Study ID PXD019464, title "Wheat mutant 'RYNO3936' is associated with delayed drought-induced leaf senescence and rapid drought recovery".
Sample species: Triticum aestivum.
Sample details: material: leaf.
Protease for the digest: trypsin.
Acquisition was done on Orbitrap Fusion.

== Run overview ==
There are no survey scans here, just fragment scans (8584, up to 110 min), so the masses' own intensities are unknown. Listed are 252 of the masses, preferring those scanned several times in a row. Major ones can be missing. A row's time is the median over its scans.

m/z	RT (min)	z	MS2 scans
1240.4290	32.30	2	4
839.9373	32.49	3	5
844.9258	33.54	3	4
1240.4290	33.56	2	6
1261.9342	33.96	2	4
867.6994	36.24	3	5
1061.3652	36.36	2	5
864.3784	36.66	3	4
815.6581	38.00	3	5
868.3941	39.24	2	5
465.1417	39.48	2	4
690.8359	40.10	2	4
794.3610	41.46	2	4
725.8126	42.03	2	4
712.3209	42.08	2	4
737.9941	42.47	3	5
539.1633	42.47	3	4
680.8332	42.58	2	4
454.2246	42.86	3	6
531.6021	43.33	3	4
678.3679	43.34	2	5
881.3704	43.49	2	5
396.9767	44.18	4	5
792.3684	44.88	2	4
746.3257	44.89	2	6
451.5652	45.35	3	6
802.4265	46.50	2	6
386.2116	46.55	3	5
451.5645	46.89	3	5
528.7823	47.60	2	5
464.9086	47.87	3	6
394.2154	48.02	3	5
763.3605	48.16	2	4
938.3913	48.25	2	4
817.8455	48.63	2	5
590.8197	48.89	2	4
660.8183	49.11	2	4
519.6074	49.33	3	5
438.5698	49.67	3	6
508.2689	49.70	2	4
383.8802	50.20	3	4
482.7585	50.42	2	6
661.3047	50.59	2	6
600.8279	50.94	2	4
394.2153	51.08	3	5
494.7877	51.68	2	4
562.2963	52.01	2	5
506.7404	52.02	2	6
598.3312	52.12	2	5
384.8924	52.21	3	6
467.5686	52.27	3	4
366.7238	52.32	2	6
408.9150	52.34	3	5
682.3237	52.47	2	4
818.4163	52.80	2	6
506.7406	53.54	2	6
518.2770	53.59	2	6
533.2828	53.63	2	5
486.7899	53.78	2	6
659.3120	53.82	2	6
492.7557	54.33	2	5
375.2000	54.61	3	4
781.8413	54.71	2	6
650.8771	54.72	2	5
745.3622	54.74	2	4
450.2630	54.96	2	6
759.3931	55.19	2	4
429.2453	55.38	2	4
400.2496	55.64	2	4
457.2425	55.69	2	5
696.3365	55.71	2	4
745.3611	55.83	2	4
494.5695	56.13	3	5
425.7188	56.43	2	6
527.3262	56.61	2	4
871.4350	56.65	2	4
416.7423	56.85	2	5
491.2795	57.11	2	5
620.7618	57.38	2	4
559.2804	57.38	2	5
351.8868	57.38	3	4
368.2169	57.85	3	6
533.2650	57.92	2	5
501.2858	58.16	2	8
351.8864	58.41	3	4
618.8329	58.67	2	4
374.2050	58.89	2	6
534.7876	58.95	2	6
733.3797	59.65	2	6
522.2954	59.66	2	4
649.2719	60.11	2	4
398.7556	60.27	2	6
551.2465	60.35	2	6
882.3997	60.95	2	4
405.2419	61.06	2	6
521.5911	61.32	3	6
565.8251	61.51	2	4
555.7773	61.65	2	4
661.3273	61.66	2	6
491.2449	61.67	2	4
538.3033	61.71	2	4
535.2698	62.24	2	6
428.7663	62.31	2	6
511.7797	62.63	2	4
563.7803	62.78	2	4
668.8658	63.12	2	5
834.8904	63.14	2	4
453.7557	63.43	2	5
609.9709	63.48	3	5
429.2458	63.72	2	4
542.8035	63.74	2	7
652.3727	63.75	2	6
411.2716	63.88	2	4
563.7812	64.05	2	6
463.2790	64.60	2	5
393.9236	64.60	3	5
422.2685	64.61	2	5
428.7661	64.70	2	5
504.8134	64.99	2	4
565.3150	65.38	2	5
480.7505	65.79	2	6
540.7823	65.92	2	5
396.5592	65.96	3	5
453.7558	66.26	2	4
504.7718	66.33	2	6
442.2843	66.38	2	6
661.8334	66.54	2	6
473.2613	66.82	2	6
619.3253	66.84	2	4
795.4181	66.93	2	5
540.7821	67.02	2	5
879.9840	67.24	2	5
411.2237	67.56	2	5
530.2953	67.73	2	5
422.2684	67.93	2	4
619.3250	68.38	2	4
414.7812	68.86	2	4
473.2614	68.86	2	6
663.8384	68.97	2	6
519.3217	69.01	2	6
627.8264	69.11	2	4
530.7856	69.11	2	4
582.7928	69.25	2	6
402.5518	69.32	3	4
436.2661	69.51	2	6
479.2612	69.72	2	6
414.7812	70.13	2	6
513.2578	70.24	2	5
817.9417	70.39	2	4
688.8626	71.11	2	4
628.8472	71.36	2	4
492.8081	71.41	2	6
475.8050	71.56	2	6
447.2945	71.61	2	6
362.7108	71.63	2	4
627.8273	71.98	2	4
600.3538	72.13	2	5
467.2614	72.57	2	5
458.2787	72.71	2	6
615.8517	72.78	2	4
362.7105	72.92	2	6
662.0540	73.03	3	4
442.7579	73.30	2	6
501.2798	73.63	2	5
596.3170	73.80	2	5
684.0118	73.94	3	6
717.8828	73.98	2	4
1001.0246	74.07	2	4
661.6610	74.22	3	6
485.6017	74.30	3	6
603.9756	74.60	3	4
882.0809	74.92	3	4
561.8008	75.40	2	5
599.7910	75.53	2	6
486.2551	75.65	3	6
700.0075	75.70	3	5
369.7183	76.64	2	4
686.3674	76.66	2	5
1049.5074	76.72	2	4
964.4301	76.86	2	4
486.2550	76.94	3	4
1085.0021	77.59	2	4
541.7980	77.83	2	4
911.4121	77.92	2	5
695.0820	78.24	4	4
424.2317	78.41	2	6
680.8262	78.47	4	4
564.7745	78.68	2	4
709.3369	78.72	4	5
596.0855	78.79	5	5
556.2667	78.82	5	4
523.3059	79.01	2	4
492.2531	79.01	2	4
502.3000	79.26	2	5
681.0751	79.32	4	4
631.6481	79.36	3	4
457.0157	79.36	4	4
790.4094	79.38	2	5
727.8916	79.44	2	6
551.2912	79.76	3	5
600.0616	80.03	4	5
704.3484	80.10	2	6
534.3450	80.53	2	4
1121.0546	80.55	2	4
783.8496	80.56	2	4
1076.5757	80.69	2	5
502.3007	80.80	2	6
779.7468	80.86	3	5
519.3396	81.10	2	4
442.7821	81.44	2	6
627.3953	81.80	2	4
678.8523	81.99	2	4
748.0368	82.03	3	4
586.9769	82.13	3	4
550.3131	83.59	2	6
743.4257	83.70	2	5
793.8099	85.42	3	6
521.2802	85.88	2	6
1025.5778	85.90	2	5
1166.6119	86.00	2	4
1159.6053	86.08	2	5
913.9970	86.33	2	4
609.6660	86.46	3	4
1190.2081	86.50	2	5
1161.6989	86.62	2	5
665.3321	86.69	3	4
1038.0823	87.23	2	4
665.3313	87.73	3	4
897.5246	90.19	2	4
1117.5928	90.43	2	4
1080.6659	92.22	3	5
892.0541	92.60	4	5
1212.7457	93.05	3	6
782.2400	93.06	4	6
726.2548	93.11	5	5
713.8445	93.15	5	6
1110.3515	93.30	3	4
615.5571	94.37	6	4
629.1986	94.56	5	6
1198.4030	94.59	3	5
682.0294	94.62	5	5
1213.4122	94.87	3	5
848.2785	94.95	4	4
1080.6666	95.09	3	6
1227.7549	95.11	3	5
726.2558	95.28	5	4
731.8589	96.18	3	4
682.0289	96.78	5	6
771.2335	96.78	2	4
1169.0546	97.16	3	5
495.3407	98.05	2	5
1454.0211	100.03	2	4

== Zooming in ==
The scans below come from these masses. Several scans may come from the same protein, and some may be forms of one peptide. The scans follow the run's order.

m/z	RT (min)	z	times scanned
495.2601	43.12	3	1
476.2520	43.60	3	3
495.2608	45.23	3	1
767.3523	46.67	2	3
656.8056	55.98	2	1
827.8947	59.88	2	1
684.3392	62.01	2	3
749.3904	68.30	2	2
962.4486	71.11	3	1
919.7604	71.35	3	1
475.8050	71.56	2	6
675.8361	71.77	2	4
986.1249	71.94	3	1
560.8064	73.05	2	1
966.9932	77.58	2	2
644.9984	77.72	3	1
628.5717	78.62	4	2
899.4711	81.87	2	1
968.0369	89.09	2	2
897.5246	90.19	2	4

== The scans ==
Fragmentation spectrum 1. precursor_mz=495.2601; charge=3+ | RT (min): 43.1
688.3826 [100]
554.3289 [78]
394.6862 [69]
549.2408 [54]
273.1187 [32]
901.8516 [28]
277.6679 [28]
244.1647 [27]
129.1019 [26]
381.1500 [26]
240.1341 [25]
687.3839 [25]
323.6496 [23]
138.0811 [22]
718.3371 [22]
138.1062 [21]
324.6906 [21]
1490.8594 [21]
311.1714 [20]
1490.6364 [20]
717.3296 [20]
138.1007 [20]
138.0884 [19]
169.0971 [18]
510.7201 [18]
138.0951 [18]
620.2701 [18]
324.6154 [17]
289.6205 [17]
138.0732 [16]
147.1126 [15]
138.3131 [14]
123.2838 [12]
Best hit: DH[Carbamidomethyl]APAPAAAAPAAAPK
ID confidence: very low, 35%
Other possibilities: [Carbamidomethyl]-DHAPAPAAAAPAAAPK [very low, 25%]; D[Carbamidomethyl]HAPAPAAAAPAAAPK [very low, 10%]
Too few site-determining ions to place the modification firmly.
Source protein: Ribosomal protein L19 (CFC21_021776, A0A9R1EAN8), if the peptide is right
Peak assignments, taking the likeliest candidate: 147.1126 (y1), 244.1647 (y2), 554.3289 (y6), 277.6679 (y6++), 381.1500 (b3), 549.2408 (b5), 323.6496 (b6++), 717.3296 (b7), 394.6862 (b8++), 129.1019 (y1-H2O), 240.1341 (internal-APA), 311.1714 (internal-APAA)

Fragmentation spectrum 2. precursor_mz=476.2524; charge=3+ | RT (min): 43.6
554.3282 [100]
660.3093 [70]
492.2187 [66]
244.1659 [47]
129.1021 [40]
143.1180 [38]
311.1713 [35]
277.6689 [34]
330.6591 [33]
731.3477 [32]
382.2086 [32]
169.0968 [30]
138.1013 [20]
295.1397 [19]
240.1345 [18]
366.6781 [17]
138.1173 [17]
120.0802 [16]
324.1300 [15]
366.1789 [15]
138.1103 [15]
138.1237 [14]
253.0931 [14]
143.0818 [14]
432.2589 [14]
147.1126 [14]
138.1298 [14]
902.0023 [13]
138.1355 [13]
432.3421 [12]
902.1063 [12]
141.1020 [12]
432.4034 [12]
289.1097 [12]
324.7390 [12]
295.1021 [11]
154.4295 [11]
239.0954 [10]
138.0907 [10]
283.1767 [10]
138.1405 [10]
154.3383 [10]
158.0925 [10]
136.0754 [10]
Best hit: DHAPAPAAAAPAAAPK
ID confidence: high, 99%
Other possibilities: n/a
Source protein: Ribosomal protein L19 (CFC21_021776, A0A9R1EAN8)
Peak assignments: 147.1126 (y1), 244.1659 (y2), 554.3282 (y6), 277.6689 (y6++), 253.0931 (b2), 324.1300 (b3), 492.2187 (b5), 295.1397 (b6++), 660.3093 (b7), 330.6591 (b7++), 731.3477 (b8), 366.1789 (b8++), 129.1021 (y1-H2O), 141.1020 (internal-AP-CO), 143.0818 (internal-AA), 169.0968 (internal-AP), 240.1345 (internal-APA), 311.1713 (internal-APAA), 382.2086 (internal-PAAAA)

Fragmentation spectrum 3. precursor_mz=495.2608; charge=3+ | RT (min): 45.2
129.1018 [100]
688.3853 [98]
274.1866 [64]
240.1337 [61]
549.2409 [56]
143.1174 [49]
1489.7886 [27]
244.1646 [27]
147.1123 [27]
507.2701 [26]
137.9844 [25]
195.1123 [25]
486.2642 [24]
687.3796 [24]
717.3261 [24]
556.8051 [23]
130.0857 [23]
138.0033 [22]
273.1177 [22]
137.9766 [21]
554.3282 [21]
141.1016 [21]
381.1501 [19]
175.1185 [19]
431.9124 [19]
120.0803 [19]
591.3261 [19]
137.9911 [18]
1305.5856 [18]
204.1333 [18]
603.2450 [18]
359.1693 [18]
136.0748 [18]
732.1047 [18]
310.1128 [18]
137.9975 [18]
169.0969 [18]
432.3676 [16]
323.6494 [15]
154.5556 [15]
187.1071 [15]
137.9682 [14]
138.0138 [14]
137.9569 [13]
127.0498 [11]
Best hit: DH[Carbamidomethyl]APAPAAAAPAAAPK
ID confidence: very low, 35%
Other possibilities: [Carbamidomethyl]-DHAPAPAAAAPAAAPK [very low, 25%]; D[Carbamidomethyl]HAPAPAAAAPAAAPK [very low, 10%]
Too few site-determining ions to place the modification firmly.
Source protein: Ribosomal protein L19 (CFC21_021776, A0A9R1EAN8), if the peptide is right
Peak assignments, taking the likeliest candidate: 147.1123 (y1), 244.1646 (y2), 554.3282 (y6), 310.1128 (b2), 381.1501 (b3), 549.2409 (b5), 323.6494 (b6++), 717.3261 (b7), 359.1693 (b7++), 129.1018 (y1-H2O), 130.0857 (y1-NH3), 240.1337 (internal-APA)

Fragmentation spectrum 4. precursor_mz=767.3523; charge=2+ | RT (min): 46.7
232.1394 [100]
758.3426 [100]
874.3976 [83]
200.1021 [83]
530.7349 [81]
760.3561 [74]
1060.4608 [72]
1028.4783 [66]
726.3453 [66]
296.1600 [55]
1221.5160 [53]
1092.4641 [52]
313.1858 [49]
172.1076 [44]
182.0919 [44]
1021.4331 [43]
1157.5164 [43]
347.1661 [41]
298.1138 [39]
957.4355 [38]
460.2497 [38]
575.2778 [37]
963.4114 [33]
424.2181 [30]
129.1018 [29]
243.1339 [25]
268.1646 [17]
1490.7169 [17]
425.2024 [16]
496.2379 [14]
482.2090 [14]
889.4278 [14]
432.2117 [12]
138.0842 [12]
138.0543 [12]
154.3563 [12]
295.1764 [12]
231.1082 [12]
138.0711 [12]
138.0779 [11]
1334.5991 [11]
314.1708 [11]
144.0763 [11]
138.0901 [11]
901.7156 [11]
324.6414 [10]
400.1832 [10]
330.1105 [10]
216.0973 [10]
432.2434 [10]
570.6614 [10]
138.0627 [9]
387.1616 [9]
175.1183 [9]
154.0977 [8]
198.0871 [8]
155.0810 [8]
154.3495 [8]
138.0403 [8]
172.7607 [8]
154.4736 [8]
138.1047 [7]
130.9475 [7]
Best hit: QAIEAM[Oxidation]NGQDLDGR
ID confidence: high, 99%
Other possibilities: n/a
Source protein: RRM domain-containing protein (LOC123095660, A0A3B6JDJ0)
Peak assignments: 175.1183 (y1), 232.1394 (y2), 347.1661 (y3), 460.2497 (y4), 575.2778 (y5), 760.3561 (y7), 874.3976 (y8), 1021.4331 (y9), 1092.4641 (y10), 1221.5160 (y11), 1334.5991 (y12), 200.1021 (b2), 313.1858 (b3), 957.4355 (y9-CH4SO), 1028.4783 (y10-CH4SO), 1157.5164 (y11-CH4SO), 182.0919 (b2-H2O), 295.1764 (b3-H2O), 296.1600 (b3-NH3), 424.2181 (b4-H2O), 425.2024 (b4-NH3), 496.2379 (b5-NH3), 172.1076 (a2), 758.3426 (precursor-H2O++), 243.1339 (internal-IE), 314.1708 (internal-AIE)

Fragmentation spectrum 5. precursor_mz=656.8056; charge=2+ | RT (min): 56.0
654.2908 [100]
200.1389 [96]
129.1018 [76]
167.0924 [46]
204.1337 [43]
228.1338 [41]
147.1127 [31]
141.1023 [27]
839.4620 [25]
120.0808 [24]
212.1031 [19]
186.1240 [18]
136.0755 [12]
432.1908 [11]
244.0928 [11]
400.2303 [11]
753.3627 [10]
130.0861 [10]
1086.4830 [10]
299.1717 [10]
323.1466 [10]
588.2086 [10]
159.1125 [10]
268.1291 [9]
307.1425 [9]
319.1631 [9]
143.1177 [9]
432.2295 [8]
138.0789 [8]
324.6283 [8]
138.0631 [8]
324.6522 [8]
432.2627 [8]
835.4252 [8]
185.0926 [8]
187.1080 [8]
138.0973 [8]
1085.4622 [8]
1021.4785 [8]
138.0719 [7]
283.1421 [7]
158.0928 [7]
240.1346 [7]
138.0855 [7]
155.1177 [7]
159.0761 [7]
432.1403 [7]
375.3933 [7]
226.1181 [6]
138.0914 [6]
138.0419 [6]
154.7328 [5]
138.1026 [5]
Best hit: NIANM[Oxidation]VPSYC[Carbamidomethyl]K
ID confidence: high, 99%
Other possibilities: n/a
Source protein: Carbonic anhydrase (CFC21_035559, A0A9R1F6H0)
Peak assignments: 147.1127 (y1), 307.1425 (y2), 654.2908 (y5), 753.3627 (y6), 1085.4622 (y9), 228.1338 (b2), 299.1717 (b3), 129.1018 (y1-H2O), 130.0861 (y1-NH3), 1021.4785 (y9-CH4SO), 200.1389 (a2), 432.1908 (internal-ANM[Oxidation]V), 136.0755 (immonium Y)

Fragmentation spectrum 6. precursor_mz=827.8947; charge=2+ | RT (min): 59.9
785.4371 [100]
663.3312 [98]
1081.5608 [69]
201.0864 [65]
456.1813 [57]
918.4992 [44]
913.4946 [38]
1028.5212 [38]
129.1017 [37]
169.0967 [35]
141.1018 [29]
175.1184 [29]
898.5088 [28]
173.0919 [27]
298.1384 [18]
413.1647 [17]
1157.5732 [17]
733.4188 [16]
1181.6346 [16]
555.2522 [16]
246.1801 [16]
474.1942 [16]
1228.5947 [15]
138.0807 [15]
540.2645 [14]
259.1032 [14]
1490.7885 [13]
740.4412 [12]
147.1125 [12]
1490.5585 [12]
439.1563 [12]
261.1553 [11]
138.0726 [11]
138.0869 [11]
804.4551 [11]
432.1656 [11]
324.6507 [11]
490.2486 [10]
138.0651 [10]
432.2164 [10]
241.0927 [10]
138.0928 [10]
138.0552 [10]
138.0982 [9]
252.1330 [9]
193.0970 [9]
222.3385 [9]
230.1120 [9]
Best hit: AEEPAEDGAPVVEDVK
ID confidence: high, 99%
Other possibilities: n/a
Source protein: NAC-A/B domain-containing protein (LOC123099009, A0A3B6JRI1)
Peak assignments: 147.1125 (y1), 246.1801 (y2), 490.2486 (y4), 785.4371 (y7), 913.4946 (y9), 1028.5212 (y10), 1157.5732 (y11), 1228.5947 (y12), 663.3312 (y13++), 201.0864 (b2), 129.1017 (y1-H2O), 173.0919 (a2), 298.1384 (internal-EPA), 413.1647 (internal-PAED), 540.2645 (internal-PVVED)

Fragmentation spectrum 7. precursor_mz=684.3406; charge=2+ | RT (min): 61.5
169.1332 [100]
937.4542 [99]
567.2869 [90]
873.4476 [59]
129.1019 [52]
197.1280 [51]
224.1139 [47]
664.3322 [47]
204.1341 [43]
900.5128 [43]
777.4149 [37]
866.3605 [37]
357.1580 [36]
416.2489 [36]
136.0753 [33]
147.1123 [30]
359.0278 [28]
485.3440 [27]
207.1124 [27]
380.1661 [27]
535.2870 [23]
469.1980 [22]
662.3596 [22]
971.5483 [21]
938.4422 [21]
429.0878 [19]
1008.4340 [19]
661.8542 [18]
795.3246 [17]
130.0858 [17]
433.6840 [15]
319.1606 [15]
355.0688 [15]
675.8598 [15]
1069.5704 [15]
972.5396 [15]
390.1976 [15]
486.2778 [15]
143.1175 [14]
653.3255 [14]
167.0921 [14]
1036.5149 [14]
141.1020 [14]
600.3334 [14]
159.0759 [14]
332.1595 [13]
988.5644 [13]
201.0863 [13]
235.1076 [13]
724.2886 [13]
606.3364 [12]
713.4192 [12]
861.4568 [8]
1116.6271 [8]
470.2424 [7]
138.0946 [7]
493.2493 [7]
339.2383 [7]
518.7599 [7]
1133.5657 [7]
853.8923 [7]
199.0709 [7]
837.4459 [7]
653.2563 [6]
Best hit: YAPVC[Carbamidomethyl]ITM[Oxidation]PTAK
ID confidence: high, 99%
Other possibilities: n/a
Source protein: Photosystem II 5 kDa protein, chloroplastic (CFC21_031040, A0A9R1JHT0)
Peak assignments: 147.1123 (y1), 416.2489 (y4), 664.3322 (y6), 777.4149 (y7), 937.4542 (y8), 1036.5149 (y9), 518.7599 (y9++), 1133.5657 (y10), 567.2869 (y10++), 235.1076 (b2), 332.1595 (b3), 129.1019 (y1-H2O), 130.0858 (y1-NH3), 600.3334 (y6-CH4SO), 713.4192 (y7-CH4SO), 873.4476 (y8-CH4SO), 1069.5704 (y10-CH4SO), 535.2870 (y10-CH4SO++), 207.1124 (a2), 357.1580 (internal-PVC[Carbamidomethyl]), 470.2424 (internal-PVC[Carbamidomethyl]I), 136.0753 (immonium Y)

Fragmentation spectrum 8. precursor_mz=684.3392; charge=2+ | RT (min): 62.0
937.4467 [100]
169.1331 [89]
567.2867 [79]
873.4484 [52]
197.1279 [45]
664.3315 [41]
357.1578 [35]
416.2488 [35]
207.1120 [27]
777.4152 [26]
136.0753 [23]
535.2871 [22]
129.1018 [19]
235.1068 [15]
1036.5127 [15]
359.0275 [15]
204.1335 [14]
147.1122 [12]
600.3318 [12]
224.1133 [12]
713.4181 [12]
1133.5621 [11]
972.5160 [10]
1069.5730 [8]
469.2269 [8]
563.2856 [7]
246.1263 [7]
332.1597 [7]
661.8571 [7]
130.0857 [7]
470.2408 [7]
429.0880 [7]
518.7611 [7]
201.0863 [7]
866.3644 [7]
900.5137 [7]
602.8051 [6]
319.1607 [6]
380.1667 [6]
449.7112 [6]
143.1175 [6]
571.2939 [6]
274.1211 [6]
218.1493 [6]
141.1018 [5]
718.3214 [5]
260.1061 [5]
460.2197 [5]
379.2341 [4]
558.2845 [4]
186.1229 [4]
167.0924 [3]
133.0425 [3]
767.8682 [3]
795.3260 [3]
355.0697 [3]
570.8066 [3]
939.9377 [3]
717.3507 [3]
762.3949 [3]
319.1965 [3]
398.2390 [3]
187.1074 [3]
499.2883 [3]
The same precursor as scan 7. Shared peaks include scan 7's y4, y6, y7, y8, y9, y9++, y10 and y10++.
Best hit: YAPVC[Carbamidomethyl]ITM[Oxidation]PTAK
ID confidence: high, 99%
Other possibilities: n/a
Source protein: Photosystem II 5 kDa protein, chloroplastic (CFC21_031040, A0A9R1JHT0)
Peak assignments: 147.1122 (y1), 218.1493 (y2), 319.1965 (y3), 416.2488 (y4), 563.2856 (y5), 664.3315 (y6), 777.4152 (y7), 937.4467 (y8), 469.2269 (y8++), 1036.5127 (y9), 518.7611 (y9++), 1133.5621 (y10), 567.2867 (y10++), 602.8051 (y11++), 235.1068 (b2), 332.1597 (b3), 129.1018 (y1-H2O), 130.0857 (y1-NH3), 398.2390 (y4-H2O), 499.2883 (y5-CH4SO), 600.3318 (y6-CH4SO), 713.4181 (y7-CH4SO), 873.4484 (y8-CH4SO), 460.2197 (y8-H2O++), 972.5160 (y9-CH4SO), 1069.5730 (y10-CH4SO), 535.2871 (y10-CH4SO++), 558.2845 (y10-H2O++), 570.8066 (y11-CH4SO++), 207.1120 (a2), 169.1331 (internal-PV-CO), 197.1279 (internal-PV), 246.1263 (internal-C[Carbamidomethyl]I-CO), 260.1061 (internal-VC[Carbamidomethyl]), 274.1211 (internal-C[Carbamidomethyl]I), 357.1578 (internal-PVC[Carbamidomethyl]), 470.2408 (internal-PVC[Carbamidomethyl]I), 718.3214 (internal-PVC[Carbamidomethyl]ITM[Oxidation]), 133.0425 (immonium C(cam)), 136.0753 (immonium Y)

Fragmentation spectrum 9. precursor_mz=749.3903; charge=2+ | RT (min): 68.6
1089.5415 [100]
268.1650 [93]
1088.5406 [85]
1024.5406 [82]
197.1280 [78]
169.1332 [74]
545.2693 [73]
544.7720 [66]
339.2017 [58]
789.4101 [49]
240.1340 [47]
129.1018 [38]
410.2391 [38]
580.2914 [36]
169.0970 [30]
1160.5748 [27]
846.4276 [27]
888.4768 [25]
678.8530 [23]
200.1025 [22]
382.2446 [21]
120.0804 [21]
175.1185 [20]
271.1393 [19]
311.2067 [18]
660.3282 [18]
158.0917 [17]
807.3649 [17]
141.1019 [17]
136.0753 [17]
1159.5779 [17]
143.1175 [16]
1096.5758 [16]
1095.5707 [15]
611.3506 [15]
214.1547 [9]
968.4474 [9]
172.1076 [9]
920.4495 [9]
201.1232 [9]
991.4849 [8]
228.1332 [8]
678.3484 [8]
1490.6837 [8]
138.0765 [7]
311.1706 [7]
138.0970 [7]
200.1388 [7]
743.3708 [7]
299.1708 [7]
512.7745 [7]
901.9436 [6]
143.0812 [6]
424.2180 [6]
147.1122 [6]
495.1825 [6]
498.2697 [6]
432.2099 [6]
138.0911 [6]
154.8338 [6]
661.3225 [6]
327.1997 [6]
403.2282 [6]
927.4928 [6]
Best hit: AAPVAPALM[Oxidation]DAAVER
ID confidence: high, 99%
Other possibilities: n/a
Source protein: Carbonic anhydrase (CFC21_035559, A0A9R1F6H0)
Peak assignments: 175.1185 (y1), 403.2282 (y3), 660.3282 (y6), 807.3649 (y7), 920.4495 (y8), 991.4849 (y9), 1088.5406 (y10), 544.7720 (y10++), 1159.5779 (y11), 580.2914 (y11++), 678.3484 (y13++), 143.0812 (b2), 240.1340 (b3), 339.2017 (b4), 410.2391 (b5), 158.0917 (y1-NH3), 743.3708 (y7-CH4SO), 927.4928 (y9-CH4SO), 1024.5406 (y10-CH4SO), 512.7745 (y10-CH4SO++), 1095.5707 (y11-CH4SO), 311.2067 (a4), 382.2446 (a5), 268.1650 (internal-APV), 545.2693 (y10++ isotope), 1089.5415 (y10 isotope), 1096.5758 (y11-CH4SO isotope)

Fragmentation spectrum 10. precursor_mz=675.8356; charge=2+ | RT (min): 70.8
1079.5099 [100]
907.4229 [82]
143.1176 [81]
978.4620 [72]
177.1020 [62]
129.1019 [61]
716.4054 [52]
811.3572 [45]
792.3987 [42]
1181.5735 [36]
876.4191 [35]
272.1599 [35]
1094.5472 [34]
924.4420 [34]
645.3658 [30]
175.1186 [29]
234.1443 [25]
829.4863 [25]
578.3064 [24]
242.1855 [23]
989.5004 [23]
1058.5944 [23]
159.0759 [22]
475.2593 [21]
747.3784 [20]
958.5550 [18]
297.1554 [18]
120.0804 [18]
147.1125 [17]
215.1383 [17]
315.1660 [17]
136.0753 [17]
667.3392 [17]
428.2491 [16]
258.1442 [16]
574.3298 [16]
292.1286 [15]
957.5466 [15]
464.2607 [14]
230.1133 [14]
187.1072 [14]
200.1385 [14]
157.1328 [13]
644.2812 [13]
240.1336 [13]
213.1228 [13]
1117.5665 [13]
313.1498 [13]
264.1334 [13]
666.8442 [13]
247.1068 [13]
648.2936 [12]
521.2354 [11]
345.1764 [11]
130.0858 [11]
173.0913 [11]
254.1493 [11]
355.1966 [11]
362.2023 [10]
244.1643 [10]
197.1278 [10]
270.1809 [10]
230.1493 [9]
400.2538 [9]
Best hit: TGITADDVNAAFR
ID confidence: high, 99%
Other possibilities: n/a
Source protein: Glyceraldehyde-3-phosphate dehydrogenase (LOC123098850, A0A3B6JMT4)
Peak assignments: 175.1186 (y1), 464.2607 (y4), 578.3064 (y5), 792.3987 (y7), 907.4229 (y8), 978.4620 (y9), 1079.5099 (y10), 159.0759 (b2), 272.1599 (b3), 254.1493 (b3-H2O), 355.1966 (b4-H2O), 244.1643 (a3), 120.0804 (immonium F)

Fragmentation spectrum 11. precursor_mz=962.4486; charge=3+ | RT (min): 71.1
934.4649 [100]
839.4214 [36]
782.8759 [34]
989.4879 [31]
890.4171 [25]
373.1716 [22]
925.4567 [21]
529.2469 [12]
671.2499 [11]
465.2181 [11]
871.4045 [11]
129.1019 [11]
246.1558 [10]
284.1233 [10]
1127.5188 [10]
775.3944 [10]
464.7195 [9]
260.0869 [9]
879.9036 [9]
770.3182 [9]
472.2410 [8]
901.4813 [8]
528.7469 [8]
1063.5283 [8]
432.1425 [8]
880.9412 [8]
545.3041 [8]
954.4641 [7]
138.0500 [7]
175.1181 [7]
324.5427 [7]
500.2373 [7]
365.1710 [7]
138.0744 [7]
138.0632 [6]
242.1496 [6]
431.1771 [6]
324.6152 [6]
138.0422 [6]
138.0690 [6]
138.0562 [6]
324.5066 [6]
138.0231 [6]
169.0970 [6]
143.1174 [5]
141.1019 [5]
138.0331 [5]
Best hit: AM[Oxidation]RPDAAAAGAGAPADEEEVVDETGIEAR
ID confidence: fairly high, 90%
Other possibilities: n/a
Source protein: a variant or close relative of NAC-A/B domain-containing protein (LOC123099009, A0A3B6JRI1)
Peak assignments: 175.1181 (y1), 246.1558 (y2), 545.3041 (y5), 775.3944 (y7), 890.4171 (y8), 989.4879 (y9), 879.9036 (y16++), 365.1710 (b7++), 871.4045 (b9), 464.7195 (b10++), 500.2373 (b11++), 528.7469 (b12++), 1127.5188 (b13), 1063.5283 (b13-CH4SO), 284.1233 (internal-PDA), 671.2499 (internal-PADEEE), 465.2181 (b10++ isotope)

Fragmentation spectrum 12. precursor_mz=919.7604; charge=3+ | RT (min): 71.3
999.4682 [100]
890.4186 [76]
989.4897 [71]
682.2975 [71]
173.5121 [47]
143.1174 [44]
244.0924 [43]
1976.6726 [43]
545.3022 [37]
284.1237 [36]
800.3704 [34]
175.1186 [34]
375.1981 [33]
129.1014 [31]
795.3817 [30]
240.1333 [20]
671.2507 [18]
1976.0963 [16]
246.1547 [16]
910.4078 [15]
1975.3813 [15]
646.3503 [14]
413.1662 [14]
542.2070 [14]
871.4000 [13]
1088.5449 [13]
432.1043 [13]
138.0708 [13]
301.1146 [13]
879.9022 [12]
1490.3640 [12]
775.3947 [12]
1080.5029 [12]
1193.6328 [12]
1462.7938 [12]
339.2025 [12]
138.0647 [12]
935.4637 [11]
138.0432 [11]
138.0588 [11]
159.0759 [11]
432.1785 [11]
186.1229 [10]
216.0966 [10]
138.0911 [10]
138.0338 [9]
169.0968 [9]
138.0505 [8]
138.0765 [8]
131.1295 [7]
Best hit: AM[Oxidation]RPDAAAAGAPADEEEVVDETGIEAR
ID confidence: fairly high, 90%
Other possibilities: n/a
Source protein: a variant or close relative of NAC-A/B domain-containing protein (LOC123099009, A0A3B6JRI1)
Peak assignments: 175.1186 (y1), 246.1547 (y2), 375.1981 (y3), 545.3022 (y5), 646.3503 (y6), 775.3947 (y7), 890.4186 (y8), 989.4897 (y9), 879.9022 (y16++), 800.3704 (b8), 871.4000 (b9), 999.4682 (b11), 935.4637 (b11-CH4SO), 159.0759 (internal-TG), 169.0968 (internal-AP), 240.1333 (internal-APA), 284.1237 (internal-PDA), 413.1662 (internal-PADE), 542.2070 (internal-PADEE), 671.2507 (internal-PADEEE)

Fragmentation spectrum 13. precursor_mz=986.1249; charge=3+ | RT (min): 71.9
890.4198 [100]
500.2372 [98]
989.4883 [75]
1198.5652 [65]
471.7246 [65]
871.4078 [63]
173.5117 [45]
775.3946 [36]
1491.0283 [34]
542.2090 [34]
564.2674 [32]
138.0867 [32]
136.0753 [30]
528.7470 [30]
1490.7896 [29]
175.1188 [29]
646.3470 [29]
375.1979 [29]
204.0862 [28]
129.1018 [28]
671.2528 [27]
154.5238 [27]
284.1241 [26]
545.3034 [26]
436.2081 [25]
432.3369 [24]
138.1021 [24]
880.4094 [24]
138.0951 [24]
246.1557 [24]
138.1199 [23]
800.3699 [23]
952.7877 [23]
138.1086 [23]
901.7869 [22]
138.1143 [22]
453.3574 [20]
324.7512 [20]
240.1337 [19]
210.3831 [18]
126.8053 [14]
Best hit: AM[Oxidation]RPDAAAAAGAGAPADEEEVVDETGIEAR
ID confidence: fairly high, 90%
Other possibilities: n/a
Source protein: NAC-A/B domain-containing protein (LOC123099009, A0A3B6JRI1)
Peak assignments: 175.1188 (y1), 246.1557 (y2), 375.1979 (y3), 545.3034 (y5), 646.3470 (y6), 775.3946 (y7), 890.4198 (y8), 989.4883 (y9), 800.3699 (b8), 871.4078 (b9), 436.2081 (b9++), 471.7246 (b10++), 500.2372 (b11++), 564.2674 (b13++), 1198.5652 (b14), 240.1337 (internal-APA), 284.1241 (internal-PDA), 542.2090 (internal-PADEE), 671.2528 (internal-PADEEE)

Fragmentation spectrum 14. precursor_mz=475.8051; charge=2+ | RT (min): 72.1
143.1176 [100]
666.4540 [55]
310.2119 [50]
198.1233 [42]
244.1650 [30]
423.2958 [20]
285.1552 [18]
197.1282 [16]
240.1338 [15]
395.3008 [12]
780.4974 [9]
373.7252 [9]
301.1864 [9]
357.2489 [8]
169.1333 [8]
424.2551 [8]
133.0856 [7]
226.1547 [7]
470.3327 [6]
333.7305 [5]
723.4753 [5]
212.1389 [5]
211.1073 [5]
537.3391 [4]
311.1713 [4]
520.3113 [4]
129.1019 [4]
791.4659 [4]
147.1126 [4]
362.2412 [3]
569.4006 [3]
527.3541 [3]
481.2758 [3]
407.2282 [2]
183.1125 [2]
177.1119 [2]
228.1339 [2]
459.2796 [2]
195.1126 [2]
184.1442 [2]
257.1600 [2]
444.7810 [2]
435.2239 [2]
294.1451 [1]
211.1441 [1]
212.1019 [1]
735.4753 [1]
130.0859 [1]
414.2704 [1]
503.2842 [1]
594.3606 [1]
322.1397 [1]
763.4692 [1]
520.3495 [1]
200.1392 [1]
Best hit: unidentified

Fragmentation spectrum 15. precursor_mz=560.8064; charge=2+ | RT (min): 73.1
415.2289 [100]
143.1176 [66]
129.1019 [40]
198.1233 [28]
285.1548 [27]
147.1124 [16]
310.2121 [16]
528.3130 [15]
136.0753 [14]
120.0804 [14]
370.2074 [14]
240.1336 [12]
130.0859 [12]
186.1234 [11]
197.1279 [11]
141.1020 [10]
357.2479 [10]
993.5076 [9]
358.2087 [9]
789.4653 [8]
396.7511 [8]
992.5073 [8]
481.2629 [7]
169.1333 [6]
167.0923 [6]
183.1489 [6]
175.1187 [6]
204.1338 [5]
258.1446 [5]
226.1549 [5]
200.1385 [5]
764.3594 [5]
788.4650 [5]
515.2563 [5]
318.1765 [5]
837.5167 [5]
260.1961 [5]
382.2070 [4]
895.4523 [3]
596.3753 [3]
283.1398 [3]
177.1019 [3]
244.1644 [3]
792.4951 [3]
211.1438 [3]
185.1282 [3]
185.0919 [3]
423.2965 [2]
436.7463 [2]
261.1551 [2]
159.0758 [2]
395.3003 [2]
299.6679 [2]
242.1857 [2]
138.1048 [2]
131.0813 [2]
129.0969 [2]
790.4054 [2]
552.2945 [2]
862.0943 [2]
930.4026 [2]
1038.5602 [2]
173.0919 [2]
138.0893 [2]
Best hit: KPDFFEPLK
ID confidence: medium, 75%
Other possibilities: n/a
Source protein: Carbonic anhydrase (CFC21_035559, A0A9R1F6H0), if the peptide is right
Peak assignments: 147.1124 (y1), 260.1961 (y2), 357.2479 (y3), 895.4523 (y7), 992.5073 (y8), 226.1549 (b2), 764.3594 (b6), 129.1019 (y1-H2O), 130.0859 (y1-NH3), 242.1857 (y2-H2O), 382.2070 (y6-NH3++), 552.2945 (precursor-NH3++), 120.0804 (immonium F), 993.5076 (y8 isotope)

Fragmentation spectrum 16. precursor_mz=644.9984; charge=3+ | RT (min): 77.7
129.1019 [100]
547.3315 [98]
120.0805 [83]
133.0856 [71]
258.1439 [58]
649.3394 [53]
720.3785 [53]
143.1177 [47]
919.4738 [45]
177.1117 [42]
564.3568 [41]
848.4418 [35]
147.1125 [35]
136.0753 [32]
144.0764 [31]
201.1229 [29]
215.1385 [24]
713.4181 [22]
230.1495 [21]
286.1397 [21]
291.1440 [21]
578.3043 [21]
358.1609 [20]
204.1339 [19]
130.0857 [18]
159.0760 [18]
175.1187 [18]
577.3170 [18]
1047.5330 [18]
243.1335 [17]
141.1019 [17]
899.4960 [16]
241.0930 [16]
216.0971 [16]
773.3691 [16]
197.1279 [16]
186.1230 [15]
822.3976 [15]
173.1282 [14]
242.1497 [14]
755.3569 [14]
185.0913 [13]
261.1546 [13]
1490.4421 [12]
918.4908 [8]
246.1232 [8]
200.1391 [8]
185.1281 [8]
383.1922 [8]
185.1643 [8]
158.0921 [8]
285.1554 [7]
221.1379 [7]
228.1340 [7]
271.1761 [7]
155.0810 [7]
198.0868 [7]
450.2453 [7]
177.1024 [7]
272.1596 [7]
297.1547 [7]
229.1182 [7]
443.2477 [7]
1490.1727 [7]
Best hit: IEDLSSQLQAQAAQQFR
ID confidence: high, 99%
Other possibilities: n/a
Source protein: NAC-A/B domain-containing protein (LOC123099009, A0A3B6JRI1)
Peak assignments: 175.1187 (y1), 450.2453 (y3), 578.3043 (y4), 649.3394 (y5), 720.3785 (y6), 848.4418 (y7), 919.4738 (y8), 1047.5330 (y9), 243.1335 (b2), 358.1609 (b3), 773.3691 (b7), 158.0921 (y1-NH3), 755.3569 (b7-H2O), 215.1385 (a2), 120.0805 (immonium F)

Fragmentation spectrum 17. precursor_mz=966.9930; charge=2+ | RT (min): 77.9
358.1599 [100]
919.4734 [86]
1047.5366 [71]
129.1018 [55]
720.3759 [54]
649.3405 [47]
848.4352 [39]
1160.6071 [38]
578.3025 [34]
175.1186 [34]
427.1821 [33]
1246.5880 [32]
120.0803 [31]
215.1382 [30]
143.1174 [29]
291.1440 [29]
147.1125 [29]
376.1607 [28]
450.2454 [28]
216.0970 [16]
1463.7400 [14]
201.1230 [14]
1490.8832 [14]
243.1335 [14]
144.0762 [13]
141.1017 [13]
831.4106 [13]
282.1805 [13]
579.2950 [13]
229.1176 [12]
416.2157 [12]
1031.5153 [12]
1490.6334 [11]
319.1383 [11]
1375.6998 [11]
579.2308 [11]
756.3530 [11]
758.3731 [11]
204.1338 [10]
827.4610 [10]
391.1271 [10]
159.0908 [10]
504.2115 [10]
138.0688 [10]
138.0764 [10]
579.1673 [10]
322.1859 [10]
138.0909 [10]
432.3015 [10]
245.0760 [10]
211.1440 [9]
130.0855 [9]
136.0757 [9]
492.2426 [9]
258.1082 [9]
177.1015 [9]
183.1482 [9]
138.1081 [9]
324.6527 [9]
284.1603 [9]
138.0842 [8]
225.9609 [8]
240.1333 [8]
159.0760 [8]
Same neutral mass as scan 16, at another charge and at about the same time. The peaks in common include scan 16's y1, y3, y4, y5, y6, y7, y8 and y9.
Best hit: IEDLSSQLQAQAAQQFR
ID confidence: high, 99%
Other possibilities: n/a
Source protein: NAC-A/B domain-containing protein (LOC123099009, A0A3B6JRI1)
Peak assignments: 175.1186 (y1), 322.1859 (y2), 450.2454 (y3), 578.3025 (y4), 649.3405 (y5), 720.3759 (y6), 848.4352 (y7), 919.4734 (y8), 1047.5366 (y9), 1160.6071 (y10), 1375.6998 (y12), 243.1335 (b2), 358.1599 (b3), 831.4106 (y7-NH3), 215.1382 (a2), 201.1230 (internal-LS), 216.0970 (internal-SQ), 229.1176 (internal-DL), 245.0760 (internal-ED), 416.2157 (internal-LSSQ), 120.0803 (immonium F)

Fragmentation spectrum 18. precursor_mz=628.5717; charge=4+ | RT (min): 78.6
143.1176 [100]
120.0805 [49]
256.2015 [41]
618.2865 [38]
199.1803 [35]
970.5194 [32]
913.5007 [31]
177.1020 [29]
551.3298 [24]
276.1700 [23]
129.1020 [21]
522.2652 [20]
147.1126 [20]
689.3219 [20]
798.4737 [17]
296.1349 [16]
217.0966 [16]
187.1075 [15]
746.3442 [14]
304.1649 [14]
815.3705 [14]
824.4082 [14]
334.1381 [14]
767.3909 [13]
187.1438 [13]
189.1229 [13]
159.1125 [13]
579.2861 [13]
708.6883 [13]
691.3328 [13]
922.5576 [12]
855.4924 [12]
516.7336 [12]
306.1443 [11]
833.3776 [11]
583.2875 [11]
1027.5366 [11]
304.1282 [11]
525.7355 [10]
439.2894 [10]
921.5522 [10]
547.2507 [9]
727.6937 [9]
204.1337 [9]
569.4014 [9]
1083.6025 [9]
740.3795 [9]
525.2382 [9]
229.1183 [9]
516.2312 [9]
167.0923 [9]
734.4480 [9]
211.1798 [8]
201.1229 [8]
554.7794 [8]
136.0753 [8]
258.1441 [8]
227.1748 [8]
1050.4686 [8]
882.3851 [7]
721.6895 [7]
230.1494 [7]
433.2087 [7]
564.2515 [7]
Best hit: no reliable match

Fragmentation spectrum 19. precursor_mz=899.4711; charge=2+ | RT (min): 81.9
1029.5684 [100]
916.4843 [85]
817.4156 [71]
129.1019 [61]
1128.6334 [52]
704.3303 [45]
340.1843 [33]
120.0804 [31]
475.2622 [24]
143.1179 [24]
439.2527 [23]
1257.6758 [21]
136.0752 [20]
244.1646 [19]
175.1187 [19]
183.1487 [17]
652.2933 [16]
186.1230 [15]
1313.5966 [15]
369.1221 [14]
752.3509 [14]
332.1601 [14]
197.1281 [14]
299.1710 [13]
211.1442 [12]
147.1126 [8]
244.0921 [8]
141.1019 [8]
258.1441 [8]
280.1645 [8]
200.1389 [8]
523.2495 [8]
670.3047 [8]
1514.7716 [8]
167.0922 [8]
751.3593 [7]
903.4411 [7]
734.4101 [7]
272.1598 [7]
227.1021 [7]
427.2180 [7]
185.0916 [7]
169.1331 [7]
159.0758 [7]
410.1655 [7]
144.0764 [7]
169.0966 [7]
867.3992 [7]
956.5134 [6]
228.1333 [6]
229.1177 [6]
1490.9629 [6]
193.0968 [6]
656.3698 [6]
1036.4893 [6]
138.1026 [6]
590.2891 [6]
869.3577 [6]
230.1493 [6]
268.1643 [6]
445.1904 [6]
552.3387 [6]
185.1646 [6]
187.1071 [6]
Best hit: ENSPLEVIVINDSGGVR
ID confidence: high, 99%
Other possibilities: n/a
Source protein: Glyceraldehyde-3-phosphate dehydrogenase (LOC123098850, A0A3B6JMT4)
Peak assignments: 175.1187 (y1), 475.2622 (y5), 590.2891 (y6), 704.3303 (y7), 817.4156 (y8), 916.4843 (y9), 1029.5684 (y10), 1128.6334 (y11), 1257.6758 (y12), 734.4101 (y14++), 244.0921 (b2), 670.3047 (b6), 410.1655 (b4-H2O), 523.2495 (b5-H2O), 652.2933 (b6-H2O), 751.3593 (b7-H2O), 752.3509 (b7-NH3), 183.1487 (internal-PL-CO), 185.0916 (internal-SP), 200.1389 (internal-IN-CO), 211.1442 (internal-PL), 228.1333 (internal-IN), 229.1177 (internal-EV), 340.1843 (internal-PLE), 427.2180 (internal-SPLE), 439.2527 (internal-PLEV), 552.3387 (internal-PLEVI)

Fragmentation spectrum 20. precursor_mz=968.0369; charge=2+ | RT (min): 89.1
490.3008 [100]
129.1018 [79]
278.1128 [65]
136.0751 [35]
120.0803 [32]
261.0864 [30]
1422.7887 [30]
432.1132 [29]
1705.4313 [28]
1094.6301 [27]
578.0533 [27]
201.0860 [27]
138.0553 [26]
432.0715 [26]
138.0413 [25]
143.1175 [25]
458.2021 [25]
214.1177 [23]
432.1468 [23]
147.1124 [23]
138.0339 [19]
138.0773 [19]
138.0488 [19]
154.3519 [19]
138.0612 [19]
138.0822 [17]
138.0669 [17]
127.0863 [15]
Best hit: EAVNVSLQNLLTYPFVK
ID confidence: medium, 75%
Other possibilities: n/a
Source protein: Carbonic anhydrase (CFC21_035559, A0A9R1F6H0), if the peptide is right
Peak assignments: 147.1124 (y1), 490.3008 (y4), 1094.6301 (y9), 1422.7887 (y12), 201.0860 (b2), 129.1018 (y1-H2O), 120.0803 (immonium F), 136.0751 (immonium Y)

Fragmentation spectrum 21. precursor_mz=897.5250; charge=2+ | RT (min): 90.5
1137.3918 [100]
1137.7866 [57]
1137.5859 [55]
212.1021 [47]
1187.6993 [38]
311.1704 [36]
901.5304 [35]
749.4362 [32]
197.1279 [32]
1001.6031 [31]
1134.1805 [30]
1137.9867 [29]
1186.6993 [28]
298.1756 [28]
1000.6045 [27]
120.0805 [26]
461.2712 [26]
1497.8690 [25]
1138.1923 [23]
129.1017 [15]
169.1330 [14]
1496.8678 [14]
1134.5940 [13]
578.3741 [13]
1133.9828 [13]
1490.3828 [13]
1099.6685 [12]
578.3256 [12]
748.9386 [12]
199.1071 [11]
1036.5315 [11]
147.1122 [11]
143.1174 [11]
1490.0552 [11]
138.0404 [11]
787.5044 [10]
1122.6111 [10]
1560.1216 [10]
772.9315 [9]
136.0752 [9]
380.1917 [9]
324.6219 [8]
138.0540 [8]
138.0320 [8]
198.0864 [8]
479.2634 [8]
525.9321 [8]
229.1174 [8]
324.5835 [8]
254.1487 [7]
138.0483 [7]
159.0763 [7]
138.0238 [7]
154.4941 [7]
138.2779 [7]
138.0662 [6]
Best hit: VPTPNVSVVDLVINTVK
ID confidence: high, 99%
Other possibilities: n/a
Source protein: Glyceraldehyde-3-phosphate dehydrogenase (LOC123098850, A0A3B6JMT4)
Peak assignments: 147.1122 (y1), 461.2712 (y4), 901.5304 (y8), 1000.6045 (y9), 1099.6685 (y10), 1186.6993 (y11), 1496.8678 (y14), 748.9386 (y14++), 197.1279 (b2), 298.1756 (b3), 129.1017 (y1-H2O), 169.1330 (a2), 311.1704 (internal-PNV), 1001.6031 (y9 isotope), 1187.6993 (y11 isotope)

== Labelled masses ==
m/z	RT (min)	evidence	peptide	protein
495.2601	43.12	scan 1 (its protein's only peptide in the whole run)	DH[Carbamidomethyl]APAPAAAAPAAAPK (only a guess)	Ribosomal protein L19 (A0A9R1EAN8), if the peptide is right (rests on one peptide)
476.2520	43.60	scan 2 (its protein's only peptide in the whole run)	DHAPAPAAAAPAAAPK	Ribosomal protein L19 (A0A9R1EAN8) (rests on one peptide)
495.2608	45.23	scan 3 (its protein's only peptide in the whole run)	DH[Carbamidomethyl]APAPAAAAPAAAPK (only a guess)	Ribosomal protein L19 (A0A9R1EAN8), if the peptide is right (rests on one peptide)
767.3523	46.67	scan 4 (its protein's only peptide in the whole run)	QAIEAM[Oxidation]NGQDLDGR	RRM domain-containing protein (A0A3B6JDJ0) (rests on one peptide)
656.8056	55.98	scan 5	NIANM[Oxidation]VPSYC[Carbamidomethyl]K	Carbonic anhydrase (A0A9R1F6H0)
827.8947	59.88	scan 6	AEEPAEDGAPVVEDVK	NAC-A/B domain-containing protein (A0A3B6JRI1)
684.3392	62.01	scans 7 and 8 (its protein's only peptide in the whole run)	YAPVC[Carbamidomethyl]ITM[Oxidation]PTAK	Photosystem II 5 kDa protein, chloroplastic (A0A9R1JHT0) (rests on one peptide)
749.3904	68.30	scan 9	AAPVAPALM[Oxidation]DAAVER	Carbonic anhydrase (A0A9R1F6H0)
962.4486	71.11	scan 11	AM[Oxidation]RPDAAAAGAGAPADEEEVVDETGIEAR	a variant or close relative of NAC-A/B domain-containing protein (A0A3B6JRI1)
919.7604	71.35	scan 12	AM[Oxidation]RPDAAAAGAPADEEEVVDETGIEAR	a variant or close relative of NAC-A/B domain-containing protein (A0A3B6JRI1)
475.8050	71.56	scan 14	unknown	-
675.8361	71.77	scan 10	TGITADDVNAAFR	Glyceraldehyde-3-phosphate dehydrogenase (A0A3B6JMT4)
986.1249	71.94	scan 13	AM[Oxidation]RPDAAAAAGAGAPADEEEVVDETGIEAR	NAC-A/B domain-containing protein (A0A3B6JRI1)
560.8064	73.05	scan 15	KPDFFEPLK (uncertain)	Carbonic anhydrase (A0A9R1F6H0), if the peptide is right
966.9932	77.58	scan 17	IEDLSSQLQAQAAQQFR	NAC-A/B domain-containing protein (A0A3B6JRI1)
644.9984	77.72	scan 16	IEDLSSQLQAQAAQQFR	NAC-A/B domain-containing protein (A0A3B6JRI1)
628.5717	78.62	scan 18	unknown	-
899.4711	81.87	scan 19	ENSPLEVIVINDSGGVR	Glyceraldehyde-3-phosphate dehydrogenase (A0A3B6JMT4)
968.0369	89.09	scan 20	EAVNVSLQNLLTYPFVK (uncertain)	Carbonic anhydrase (A0A9R1F6H0), if the peptide is right
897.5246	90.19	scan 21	VPTPNVSVVDLVINTVK	Glyceraldehyde-3-phosphate dehydrogenase (A0A3B6JMT4)

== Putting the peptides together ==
- Scans 5 and 9: 2 peptides of Carbonic anhydrase (CFC21_035559, A0A9R1F6H0). These scans cover residues 50-64 and 123-133 of its 259 residues. Scans 15 and 20 may belong here too.
- Scans 6, 11, 12, 13, 16 and 17: 5 peptides of NAC-A/B domain-containing protein (LOC123099009, A0A3B6JRI1) or of its close relatives.
- Scans 10, 19 and 21: 3 peptides of Glyceraldehyde-3-phosphate dehydrogenase (LOC123098850, A0A3B6JMT4). These scans cover residues 100-116 and 313-342 of its 444 residues.